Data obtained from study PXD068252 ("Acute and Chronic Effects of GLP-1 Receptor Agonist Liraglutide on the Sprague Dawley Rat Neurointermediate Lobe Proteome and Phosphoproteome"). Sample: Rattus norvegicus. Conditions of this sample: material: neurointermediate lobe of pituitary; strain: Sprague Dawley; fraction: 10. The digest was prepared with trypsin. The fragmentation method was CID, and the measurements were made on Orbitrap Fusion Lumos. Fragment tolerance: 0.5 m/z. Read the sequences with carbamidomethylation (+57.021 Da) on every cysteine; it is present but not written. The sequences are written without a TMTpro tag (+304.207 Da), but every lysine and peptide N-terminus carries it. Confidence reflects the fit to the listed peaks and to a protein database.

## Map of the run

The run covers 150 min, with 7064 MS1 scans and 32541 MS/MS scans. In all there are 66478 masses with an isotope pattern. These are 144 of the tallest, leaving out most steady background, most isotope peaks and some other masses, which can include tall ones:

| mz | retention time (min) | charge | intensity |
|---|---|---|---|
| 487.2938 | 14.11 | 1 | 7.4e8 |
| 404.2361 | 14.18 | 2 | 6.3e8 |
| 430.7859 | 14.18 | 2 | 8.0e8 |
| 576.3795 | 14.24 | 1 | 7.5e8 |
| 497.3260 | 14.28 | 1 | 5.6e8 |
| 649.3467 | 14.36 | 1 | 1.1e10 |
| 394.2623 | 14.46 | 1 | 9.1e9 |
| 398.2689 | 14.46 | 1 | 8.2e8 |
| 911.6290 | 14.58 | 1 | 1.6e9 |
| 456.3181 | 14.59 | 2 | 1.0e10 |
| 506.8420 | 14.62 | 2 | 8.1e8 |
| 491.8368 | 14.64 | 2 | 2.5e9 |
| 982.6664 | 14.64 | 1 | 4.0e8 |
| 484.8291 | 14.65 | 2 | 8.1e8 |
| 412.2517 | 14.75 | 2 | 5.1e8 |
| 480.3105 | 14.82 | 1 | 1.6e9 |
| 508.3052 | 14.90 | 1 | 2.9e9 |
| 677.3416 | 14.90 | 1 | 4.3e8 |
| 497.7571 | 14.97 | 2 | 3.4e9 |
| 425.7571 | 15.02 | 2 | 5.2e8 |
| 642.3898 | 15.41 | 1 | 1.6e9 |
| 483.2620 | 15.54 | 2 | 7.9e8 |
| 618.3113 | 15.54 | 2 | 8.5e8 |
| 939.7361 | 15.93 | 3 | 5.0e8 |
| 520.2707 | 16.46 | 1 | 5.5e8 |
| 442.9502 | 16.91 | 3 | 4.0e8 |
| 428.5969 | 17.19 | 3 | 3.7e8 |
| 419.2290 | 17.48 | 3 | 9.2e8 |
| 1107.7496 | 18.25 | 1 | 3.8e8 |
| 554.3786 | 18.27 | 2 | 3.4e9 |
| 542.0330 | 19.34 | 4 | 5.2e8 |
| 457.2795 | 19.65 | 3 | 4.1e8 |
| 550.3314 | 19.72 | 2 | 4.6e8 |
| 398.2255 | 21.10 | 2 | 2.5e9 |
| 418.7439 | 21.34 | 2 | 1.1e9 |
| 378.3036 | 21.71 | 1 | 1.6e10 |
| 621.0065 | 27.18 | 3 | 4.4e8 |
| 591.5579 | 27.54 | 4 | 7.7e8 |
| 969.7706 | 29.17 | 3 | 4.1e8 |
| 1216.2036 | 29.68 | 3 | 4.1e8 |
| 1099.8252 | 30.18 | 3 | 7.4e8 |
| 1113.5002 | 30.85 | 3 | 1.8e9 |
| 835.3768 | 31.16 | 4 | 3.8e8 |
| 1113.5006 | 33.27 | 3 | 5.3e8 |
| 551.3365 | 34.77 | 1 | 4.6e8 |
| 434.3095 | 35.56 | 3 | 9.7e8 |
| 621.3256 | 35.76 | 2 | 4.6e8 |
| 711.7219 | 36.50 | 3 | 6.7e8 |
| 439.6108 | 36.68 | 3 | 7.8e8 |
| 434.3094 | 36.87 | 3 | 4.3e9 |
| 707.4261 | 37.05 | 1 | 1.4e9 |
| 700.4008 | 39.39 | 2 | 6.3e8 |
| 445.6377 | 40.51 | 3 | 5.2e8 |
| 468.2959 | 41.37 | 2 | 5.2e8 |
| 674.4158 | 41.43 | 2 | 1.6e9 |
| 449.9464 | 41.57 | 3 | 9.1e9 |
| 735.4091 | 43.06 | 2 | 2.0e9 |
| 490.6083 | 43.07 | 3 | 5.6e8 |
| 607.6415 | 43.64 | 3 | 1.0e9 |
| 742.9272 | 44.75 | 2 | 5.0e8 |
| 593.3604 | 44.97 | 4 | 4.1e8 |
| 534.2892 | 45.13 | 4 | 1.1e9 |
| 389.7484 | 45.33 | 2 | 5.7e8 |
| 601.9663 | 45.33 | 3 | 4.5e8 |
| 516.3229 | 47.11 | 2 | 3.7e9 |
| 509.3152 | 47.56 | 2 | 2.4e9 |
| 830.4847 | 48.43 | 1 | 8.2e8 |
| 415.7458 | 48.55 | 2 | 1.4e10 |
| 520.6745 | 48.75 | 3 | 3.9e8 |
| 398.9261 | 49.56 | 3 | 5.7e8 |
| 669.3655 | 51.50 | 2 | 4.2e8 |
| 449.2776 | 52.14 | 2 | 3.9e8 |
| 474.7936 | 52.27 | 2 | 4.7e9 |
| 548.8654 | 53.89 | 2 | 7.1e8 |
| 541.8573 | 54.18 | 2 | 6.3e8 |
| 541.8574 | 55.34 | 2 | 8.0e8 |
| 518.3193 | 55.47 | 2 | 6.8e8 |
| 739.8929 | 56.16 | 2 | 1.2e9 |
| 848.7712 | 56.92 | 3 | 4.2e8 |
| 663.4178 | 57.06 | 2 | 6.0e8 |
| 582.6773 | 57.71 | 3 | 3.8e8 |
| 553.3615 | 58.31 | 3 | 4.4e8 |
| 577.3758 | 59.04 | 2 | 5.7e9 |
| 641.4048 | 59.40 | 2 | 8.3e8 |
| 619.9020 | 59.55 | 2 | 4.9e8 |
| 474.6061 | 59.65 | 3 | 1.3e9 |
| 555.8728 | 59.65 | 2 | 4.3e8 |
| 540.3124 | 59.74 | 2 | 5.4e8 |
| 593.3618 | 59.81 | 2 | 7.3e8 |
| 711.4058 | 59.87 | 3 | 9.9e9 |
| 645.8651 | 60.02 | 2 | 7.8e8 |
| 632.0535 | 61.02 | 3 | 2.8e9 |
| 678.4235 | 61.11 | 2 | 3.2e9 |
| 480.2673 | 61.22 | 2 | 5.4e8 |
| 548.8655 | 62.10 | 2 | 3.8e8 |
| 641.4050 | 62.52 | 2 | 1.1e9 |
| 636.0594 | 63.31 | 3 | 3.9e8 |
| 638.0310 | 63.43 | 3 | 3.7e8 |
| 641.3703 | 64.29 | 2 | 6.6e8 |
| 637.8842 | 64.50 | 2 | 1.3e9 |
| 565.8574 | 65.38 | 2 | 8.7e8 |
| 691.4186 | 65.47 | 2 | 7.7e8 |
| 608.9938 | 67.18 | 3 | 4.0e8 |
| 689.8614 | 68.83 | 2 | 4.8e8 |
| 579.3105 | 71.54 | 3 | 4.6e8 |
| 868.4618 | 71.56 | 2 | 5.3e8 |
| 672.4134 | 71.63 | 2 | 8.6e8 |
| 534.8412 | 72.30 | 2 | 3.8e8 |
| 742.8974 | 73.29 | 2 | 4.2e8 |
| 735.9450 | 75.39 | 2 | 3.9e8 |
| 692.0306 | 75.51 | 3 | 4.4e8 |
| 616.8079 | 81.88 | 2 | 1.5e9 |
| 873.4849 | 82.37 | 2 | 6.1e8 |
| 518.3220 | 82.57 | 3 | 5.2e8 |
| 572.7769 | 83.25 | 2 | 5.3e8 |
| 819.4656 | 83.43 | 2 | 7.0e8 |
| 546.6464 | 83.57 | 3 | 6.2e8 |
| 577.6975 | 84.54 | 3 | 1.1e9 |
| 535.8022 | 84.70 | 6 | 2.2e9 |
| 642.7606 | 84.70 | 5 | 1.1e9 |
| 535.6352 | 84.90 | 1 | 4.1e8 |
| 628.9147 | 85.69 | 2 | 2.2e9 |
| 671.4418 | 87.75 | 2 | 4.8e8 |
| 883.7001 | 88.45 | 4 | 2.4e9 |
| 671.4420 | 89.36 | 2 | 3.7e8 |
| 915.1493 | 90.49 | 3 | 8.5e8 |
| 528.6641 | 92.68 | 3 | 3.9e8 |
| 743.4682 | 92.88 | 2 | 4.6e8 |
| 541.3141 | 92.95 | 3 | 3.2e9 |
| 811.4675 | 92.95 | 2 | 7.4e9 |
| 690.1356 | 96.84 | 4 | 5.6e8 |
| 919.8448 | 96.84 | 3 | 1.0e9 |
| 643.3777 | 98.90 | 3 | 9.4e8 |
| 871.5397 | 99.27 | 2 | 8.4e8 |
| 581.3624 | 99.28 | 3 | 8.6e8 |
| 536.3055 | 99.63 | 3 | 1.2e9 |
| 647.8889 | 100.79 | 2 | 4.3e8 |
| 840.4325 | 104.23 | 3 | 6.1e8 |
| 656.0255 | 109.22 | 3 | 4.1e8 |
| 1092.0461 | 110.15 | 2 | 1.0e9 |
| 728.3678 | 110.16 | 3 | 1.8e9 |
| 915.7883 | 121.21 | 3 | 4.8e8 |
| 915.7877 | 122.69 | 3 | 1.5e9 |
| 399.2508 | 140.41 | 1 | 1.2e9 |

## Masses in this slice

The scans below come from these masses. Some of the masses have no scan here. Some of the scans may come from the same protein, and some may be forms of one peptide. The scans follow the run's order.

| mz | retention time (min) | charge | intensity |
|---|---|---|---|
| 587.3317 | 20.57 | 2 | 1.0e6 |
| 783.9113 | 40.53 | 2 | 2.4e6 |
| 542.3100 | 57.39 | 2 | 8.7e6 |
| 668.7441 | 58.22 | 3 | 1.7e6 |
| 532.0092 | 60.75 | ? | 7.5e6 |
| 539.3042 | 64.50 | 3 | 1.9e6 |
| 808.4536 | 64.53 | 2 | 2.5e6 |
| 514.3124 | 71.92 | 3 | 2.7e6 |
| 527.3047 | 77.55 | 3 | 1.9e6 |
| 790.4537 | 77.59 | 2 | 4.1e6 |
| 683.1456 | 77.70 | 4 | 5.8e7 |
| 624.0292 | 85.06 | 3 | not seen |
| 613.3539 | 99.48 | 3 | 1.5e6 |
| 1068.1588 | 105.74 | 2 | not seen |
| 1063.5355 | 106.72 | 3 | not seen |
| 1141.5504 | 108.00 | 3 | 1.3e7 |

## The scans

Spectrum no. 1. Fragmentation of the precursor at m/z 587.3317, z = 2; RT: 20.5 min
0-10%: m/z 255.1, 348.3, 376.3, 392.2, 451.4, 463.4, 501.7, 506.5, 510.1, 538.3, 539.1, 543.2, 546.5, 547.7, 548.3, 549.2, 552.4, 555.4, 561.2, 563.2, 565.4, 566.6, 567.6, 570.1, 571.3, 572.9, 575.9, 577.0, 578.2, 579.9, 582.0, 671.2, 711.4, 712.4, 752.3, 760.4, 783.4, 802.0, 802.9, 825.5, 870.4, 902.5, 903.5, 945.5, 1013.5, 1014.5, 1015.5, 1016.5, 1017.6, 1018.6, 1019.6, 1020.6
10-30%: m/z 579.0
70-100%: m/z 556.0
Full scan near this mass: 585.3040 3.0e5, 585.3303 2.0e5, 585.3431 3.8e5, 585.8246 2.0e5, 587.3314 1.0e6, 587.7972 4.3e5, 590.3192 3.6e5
Proposed sequence: SAPSSPAPR
Match confidence: 0.35
Other possibilities: GTDGPGIPR - 0.10
The evidence is split between these peptides.
Protein: DENN domain containing 4B (Dennd4b, F1LTT7), if the peptide is right
Labelled peaks, taking the likeliest candidate: no assignments

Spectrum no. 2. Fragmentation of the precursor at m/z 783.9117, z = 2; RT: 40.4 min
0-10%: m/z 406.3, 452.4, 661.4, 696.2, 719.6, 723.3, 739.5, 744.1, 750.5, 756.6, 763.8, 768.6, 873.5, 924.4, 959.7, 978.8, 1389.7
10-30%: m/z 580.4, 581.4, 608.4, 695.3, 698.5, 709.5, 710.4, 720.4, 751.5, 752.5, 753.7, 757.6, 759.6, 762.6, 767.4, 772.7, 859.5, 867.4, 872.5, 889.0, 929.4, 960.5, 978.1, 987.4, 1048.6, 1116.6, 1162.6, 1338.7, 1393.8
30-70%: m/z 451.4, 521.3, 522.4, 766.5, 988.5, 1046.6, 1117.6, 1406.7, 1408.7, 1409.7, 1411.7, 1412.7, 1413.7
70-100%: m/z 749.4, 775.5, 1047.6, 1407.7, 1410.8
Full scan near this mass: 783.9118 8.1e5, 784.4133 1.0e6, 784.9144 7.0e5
Proposed sequence: TDSSYEEK
Match confidence: 0.99
Protein: Glutathione S-transferase Mu 4 (Gstm4, Q5BK56) (or a close relative)
Labelled peaks:
406.3	b1+
451.4	y1+
452.4	y1+ 13C
521.3	b2+
580.4	y2+ or a3+
608.4	b3+
695.3	b4+
709.5	y3+
710.4	y3+ 13C
872.5	y4+
873.5	y4+ 13C
959.7	y5+
987.4	b6+
1046.6	y6+
1116.6	b7+

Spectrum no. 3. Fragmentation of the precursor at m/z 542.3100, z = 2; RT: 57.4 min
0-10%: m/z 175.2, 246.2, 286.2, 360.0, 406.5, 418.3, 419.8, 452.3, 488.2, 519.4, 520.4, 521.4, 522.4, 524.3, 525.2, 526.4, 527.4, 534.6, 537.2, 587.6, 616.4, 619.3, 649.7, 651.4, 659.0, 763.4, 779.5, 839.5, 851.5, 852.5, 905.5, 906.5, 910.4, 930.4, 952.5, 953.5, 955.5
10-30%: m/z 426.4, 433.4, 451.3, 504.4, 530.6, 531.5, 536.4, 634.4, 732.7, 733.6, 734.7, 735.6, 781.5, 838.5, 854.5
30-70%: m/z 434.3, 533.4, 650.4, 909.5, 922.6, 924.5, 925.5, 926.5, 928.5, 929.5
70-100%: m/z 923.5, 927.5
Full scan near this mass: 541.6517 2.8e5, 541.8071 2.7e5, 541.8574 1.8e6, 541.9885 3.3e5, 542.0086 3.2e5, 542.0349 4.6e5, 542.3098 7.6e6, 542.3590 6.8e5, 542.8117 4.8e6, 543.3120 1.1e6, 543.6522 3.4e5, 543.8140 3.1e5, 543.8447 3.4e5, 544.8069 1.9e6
Proposed sequence: ELSFGAR
Match confidence: 0.98
Protein: Uridine 5'-monophosphate synthase (Umps, A0ABK0M2N2)
Labelled peaks:
175.2	y1+
246.2	y2+
286.2	y3-NH3+
434.3	b1+
533.4	precursor-H2O++
616.4	b3-H2O+
634.4	b3+
650.4	y6+
651.4	y6+ 13C
763.4	b4-H2O+
781.5	b4+
838.5	b5+
839.5	b5+ 13C
909.5	b6+
910.4	b6+ 13C

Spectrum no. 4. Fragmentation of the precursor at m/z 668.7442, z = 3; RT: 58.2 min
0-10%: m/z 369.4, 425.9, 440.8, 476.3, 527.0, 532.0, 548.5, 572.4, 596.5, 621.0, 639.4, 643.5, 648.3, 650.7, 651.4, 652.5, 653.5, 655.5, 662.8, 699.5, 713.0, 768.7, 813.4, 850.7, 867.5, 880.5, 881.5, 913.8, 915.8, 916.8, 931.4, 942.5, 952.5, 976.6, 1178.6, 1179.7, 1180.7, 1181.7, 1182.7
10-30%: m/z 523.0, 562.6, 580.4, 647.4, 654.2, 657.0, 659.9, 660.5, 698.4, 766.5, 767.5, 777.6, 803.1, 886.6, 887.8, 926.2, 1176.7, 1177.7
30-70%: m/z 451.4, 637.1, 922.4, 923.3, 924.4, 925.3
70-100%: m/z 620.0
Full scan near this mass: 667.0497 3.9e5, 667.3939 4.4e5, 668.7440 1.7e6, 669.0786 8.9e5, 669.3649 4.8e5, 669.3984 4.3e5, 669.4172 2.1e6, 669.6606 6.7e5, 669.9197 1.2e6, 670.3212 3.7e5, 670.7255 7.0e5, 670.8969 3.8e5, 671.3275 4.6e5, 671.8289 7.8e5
Proposed sequence: KITTADVSEK
Match confidence: 0.99
Protein: Nuclear transcription factor, X-box binding-like 1 (Nfxl1, F1LNF3)
Labelled peaks:
369.4	b1++
425.9	b2++
451.4	y1+
527.0	b4++
562.6	b5++
580.4	y2+
620.0	b6++
660.5	b7-H2O++
662.8	precursor-H2O+++
713.0	b8++
766.5	y4+
767.5	y4+ 13C
777.6	b9++
850.7	b2+
881.5	y5+
952.5	y6+

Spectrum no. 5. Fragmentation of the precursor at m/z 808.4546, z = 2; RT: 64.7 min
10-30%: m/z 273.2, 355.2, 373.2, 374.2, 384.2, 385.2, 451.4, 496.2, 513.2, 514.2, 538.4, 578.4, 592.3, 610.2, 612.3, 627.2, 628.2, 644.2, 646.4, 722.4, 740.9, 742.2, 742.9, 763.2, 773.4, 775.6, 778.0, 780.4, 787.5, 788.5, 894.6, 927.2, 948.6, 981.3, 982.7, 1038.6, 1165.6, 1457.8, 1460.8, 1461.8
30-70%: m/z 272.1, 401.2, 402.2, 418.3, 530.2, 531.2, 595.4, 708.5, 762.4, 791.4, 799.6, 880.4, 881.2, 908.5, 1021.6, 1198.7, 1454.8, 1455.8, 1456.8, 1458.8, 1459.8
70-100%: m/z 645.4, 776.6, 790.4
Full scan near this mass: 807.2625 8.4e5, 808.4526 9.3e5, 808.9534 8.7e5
Proposed sequence: LCGSGELGSK
Match confidence: 0.99
Protein: ATP-binding cassette sub-family C member 3 (Abcc3, O88563)
Labelled peaks:
418.3	b1+
451.4	y1+
538.4	y2+
578.4	b2+
595.4	y3+
708.5	y4+
722.4	b4+
799.6	precursor-H2O++
894.6	y6+
908.5	b6+
1021.6	b7+
1038.6	y8+
1165.6	b9+
1198.7	y9+

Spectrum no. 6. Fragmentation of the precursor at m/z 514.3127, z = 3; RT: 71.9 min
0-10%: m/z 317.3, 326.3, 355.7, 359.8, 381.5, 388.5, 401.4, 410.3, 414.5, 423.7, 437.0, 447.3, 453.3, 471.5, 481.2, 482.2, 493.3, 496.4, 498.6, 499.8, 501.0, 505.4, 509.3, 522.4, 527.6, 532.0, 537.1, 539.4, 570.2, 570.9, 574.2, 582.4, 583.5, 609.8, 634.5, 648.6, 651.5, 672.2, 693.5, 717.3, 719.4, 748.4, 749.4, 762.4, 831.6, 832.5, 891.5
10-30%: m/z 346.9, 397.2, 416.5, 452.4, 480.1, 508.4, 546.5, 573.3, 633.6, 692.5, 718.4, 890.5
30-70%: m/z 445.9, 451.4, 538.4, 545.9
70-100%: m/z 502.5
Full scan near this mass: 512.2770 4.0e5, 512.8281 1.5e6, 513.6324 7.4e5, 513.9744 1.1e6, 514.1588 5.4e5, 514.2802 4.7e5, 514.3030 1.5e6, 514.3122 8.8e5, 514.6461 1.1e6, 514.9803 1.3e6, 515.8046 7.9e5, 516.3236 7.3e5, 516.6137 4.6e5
Proposed sequence: SQLEGALSK
Match confidence: 0.95
Protein: Spectrin repeat containing nuclear envelope protein 1 (Syne1, A0ABK0LEP2)
Labelled peaks:
410.3	b5++
445.9	b6++
451.4	y1+
452.4	y1+ 13C
502.5	b7++
508.4	precursor-H2O+++
538.4	y2+
539.4	y2+ 13C
545.9	b8++
651.5	y3+
762.4	b4+
890.5	b6+
891.5	b6+ 13C

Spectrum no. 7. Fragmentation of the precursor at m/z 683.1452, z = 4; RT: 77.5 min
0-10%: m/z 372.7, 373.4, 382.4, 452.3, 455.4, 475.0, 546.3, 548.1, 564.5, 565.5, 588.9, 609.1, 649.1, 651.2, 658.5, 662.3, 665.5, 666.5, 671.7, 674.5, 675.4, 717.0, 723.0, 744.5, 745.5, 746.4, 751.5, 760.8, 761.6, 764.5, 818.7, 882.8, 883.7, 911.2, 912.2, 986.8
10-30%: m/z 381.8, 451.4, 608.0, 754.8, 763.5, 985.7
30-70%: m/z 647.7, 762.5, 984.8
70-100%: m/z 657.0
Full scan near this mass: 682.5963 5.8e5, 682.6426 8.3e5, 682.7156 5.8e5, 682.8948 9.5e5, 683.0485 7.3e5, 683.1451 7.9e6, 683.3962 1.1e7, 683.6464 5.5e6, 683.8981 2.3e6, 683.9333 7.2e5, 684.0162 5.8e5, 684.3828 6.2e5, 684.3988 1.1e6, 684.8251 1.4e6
Proposed sequence: EELSQAEKDLAVLQDK with an M+1 precursor
Match confidence: 0.55
Other possibilities: GIRRSDQALFPEFSGLSLK - 0.10
The evidence is split between these peptides.
Protein: DAB2 interacting protein (Dab2ip, A0A8I6A0J3), if the peptide is right
Labelled peaks, taking the likeliest candidate:
451.4	y1+
452.3	y1+ 13C
658.5	b3-H2O+
762.5	b8++

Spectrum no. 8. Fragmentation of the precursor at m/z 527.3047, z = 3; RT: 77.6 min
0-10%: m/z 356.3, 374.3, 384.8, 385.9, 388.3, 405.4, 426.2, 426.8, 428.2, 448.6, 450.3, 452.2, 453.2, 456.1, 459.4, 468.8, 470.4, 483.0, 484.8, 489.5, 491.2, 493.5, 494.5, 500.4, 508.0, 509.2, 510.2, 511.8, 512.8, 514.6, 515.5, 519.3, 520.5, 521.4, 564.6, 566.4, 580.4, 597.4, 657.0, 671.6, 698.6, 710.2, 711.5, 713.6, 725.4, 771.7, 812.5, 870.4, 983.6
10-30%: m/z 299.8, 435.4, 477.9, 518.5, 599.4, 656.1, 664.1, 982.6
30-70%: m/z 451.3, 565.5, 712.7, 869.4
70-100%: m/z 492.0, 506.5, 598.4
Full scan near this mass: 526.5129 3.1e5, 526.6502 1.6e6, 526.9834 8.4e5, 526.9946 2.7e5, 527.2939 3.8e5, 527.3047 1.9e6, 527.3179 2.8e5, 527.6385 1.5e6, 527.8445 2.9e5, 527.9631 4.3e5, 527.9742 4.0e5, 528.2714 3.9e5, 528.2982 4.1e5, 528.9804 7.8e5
Proposed sequence: QYESGIFK
Match confidence: 0.98
Protein: Uridine 5'-monophosphate synthase (Umps, A0ABK0M2N2)
Labelled peaks:
299.8	y2++
384.8	y4++
435.4	b5++
451.3	y1+
452.2	y1+ 13C
492.0	b6++
565.5	b7++
580.4	y2-H2O+
598.4	y2+
599.4	y2+ 13C
711.5	y3+
725.4	b3+
812.5	b4+
869.4	b5+
870.4	b5+ 13C
982.6	b6+
983.6	b6+ 13C

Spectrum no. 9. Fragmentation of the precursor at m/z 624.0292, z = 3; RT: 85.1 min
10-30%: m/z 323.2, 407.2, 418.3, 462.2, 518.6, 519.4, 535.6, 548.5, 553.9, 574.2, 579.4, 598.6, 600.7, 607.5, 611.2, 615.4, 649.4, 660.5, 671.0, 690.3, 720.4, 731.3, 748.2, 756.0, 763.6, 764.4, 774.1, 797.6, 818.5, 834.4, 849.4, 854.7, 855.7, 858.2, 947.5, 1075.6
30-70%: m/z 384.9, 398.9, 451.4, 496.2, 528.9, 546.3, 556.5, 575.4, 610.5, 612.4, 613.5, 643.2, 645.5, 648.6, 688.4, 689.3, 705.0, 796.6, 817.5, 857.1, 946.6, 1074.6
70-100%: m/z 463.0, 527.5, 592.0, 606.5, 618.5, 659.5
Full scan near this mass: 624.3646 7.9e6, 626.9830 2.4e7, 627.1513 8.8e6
Proposed sequence: IQIHQEEILSSLR
Match confidence: 0.99
Protein: Spectrin repeat containing nuclear envelope protein 1 (Syne1, A0ABK0LEP2)
Labelled peaks:
398.9	b4++
418.3	b1+
462.2	y4+
463.0	b5++
527.5	b6++
546.3	b2+
575.4	y5+
592.0	b7++
606.5	y10++
648.6	b8++
659.5	b3+
660.5	b3+ 13C
688.4	y6+
705.0	b9++
796.6	b4+
797.6	b4+ 13C
817.5	y7+
818.5	y7+ 13C
946.6	y8+
947.5	y8+ 13C
1074.6	y9+
1075.6	y9+ 13C

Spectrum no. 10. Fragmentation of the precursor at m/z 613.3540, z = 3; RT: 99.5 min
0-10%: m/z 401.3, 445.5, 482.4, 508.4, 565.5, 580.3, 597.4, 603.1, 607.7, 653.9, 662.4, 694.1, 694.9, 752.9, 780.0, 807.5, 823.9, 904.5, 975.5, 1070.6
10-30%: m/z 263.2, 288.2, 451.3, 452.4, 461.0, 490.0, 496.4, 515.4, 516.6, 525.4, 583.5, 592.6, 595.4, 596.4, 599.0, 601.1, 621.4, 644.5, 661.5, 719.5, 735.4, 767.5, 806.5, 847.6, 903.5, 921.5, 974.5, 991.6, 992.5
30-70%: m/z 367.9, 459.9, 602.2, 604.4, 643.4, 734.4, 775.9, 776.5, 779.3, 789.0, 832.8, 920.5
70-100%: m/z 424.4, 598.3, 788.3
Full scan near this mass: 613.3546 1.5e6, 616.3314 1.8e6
Proposed sequence: STQLLANYQNLLR
Match confidence: 0.99
Protein: Spectrin repeat containing nuclear envelope protein 1 (Syne1, A0ABK0LEP2)
Labelled peaks:
288.2	y2+
367.9	b4++
401.3	y3+
459.9	b6++
496.4	y8++
515.4	y4+
598.3	b8++
604.4	b3-NH3+
607.7	precursor-H2O+++
621.4	b3+
643.4	y5+
644.5	y5+ 13C
719.5	b10++
734.4	b4+
735.4	b4+ 13C
775.9	b11++
806.5	y6+
807.5	y6+ 13C
832.8	b12++
847.6	b5+
903.5	y7-NH3+
904.5	y7-NH3+ 13C
920.5	y7+
921.5	y7+ 13C
974.5	y8-NH3+
975.5	y8-NH3+ 13C
991.6	y8+
992.5	y8+ 13C

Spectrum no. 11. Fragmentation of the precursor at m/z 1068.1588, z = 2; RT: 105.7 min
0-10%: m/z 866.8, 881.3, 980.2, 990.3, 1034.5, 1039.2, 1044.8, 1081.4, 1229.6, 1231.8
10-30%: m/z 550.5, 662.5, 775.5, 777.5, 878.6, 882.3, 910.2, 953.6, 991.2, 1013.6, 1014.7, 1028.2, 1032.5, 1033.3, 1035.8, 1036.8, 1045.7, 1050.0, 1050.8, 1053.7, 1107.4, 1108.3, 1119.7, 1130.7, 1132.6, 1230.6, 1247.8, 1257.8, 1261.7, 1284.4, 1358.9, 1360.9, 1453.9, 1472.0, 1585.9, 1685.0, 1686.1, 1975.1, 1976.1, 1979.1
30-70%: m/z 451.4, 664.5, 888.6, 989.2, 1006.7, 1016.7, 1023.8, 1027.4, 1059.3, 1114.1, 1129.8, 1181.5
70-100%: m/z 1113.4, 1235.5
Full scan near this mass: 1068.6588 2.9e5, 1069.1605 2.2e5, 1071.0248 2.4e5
Proposed sequence: SVGNLLQLQTLNVK
Match confidence: 0.99
Protein: E3 ubiquitin-protein ligase LRSAM1 (Lrsam1, A0A8I6AEY5)
Labelled peaks:
451.4	y1+
550.5	y2+
662.5	b4+
664.5	y3+
775.5	b5+
777.5	y4+
878.6	y5+
888.6	b6+
1006.7	y6+
1016.7	b7+
1059.3	precursor-H2O++
1119.7	y7+
1129.8	b8+
1130.7	b8+ 13C
1247.8	y8+
1257.8	b9+
1358.9	b10+
1360.9	y9+
1453.9	b11-H2O+
1472.0	b11+
1585.9	b12+
1685.0	b13+
1686.1	b13+ 13C

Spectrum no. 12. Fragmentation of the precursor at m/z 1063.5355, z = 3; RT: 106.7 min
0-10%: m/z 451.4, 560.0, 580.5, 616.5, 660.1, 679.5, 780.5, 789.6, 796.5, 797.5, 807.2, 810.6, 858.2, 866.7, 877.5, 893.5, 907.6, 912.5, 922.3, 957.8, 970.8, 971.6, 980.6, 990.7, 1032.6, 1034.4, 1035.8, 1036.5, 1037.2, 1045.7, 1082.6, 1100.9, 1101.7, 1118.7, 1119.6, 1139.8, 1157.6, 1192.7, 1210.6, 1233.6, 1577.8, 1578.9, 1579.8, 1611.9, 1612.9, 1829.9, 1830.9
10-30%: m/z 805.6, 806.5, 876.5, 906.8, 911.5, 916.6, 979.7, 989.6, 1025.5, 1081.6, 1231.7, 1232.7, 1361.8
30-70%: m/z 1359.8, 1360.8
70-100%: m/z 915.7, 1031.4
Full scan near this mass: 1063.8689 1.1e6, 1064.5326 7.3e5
Proposed sequence: TQDGVALEIQPLNS(+79.97)QEGLDSEEK
Match confidence: 0.95
Protein: Plasma membrane calcium-transporting ATPase 4 (Atp2b4, Q64542)
Labelled peaks:
451.4	y1+
580.5	y2+
796.5	y4+
797.5	y4+ 13C
805.6	b5+
810.6	y11++
866.7	y13-H3PO4++ or y12++
876.5	b6+
877.5	b6+ 13C
893.5	y5-H2O+
906.8	y13-H2O++ or y13-NH3++
911.5	y5+
912.5	y5+ 13C
915.7	y13++
971.6	b7-H2O+
979.7	y14++
989.6	b7+
990.7	b7+ 13C
1045.7	b16-H2O++
1081.6	y7+
1082.6	y7+ 13C
1118.7	b8+
1119.6	b8+ 13C
1139.8	b18++
1210.6	y8+
1231.7	b9+
1232.7	b9+ 13C
1359.8	b10+
1360.8	b10+ 13C
1829.9	y13+
1830.9	y13+ 13C

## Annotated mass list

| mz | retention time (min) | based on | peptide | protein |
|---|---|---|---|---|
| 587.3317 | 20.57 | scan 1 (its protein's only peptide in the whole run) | SAPSSPAPR (only a guess) | Dennd4b, if the peptide is right (rests on one peptide) |
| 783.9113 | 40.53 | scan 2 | TDSSYEEK | Gstm4 (or a close relative) |
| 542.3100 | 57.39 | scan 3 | ELSFGAR | Umps |
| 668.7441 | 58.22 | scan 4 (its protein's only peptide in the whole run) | KITTADVSEK | Nfxl1 (rests on one peptide) |
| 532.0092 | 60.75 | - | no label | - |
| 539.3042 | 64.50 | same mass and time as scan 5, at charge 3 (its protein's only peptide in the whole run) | LCGSGELGSK | Abcc3 (rests on one peptide) |
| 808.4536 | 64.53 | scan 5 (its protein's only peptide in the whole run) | LCGSGELGSK | Abcc3 (rests on one peptide) |
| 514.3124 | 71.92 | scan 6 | SQLEGALSK | Syne1 |
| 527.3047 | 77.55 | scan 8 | QYESGIFK | Umps |
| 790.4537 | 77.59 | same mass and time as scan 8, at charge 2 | QYESGIFK | Umps |
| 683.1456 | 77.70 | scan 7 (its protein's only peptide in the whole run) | EELSQAEKDLAVLQDK with an M+1 precursor (uncertain) | Dab2ip, if the peptide is right (rests on one peptide) |
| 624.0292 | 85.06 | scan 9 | IQIHQEEILSSLR | Syne1 |
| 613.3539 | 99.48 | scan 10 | STQLLANYQNLLR | Syne1 |
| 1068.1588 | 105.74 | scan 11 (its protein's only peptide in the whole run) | SVGNLLQLQTLNVK | Lrsam1 (rests on one peptide) |
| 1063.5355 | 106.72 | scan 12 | TQDGVALEIQPLNS(+79.97)QEGLDSEEK | Atp2b4 |
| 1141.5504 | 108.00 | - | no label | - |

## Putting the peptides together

- Scans 3 and 8: 2 peptides of Uridine 5'-monophosphate synthase (Umps, A0ABK0M2N2). These scans cover residues 224-230 and 325-332 of its 494 residues.
- Scans 6, 9 and 10: 3 peptides of Spectrin repeat containing nuclear envelope protein 1 (Syne1, A0ABK0LEP2). These scans cover residues 2586-2598, 3370-3378 and 4915-4927 of its 8820 residues.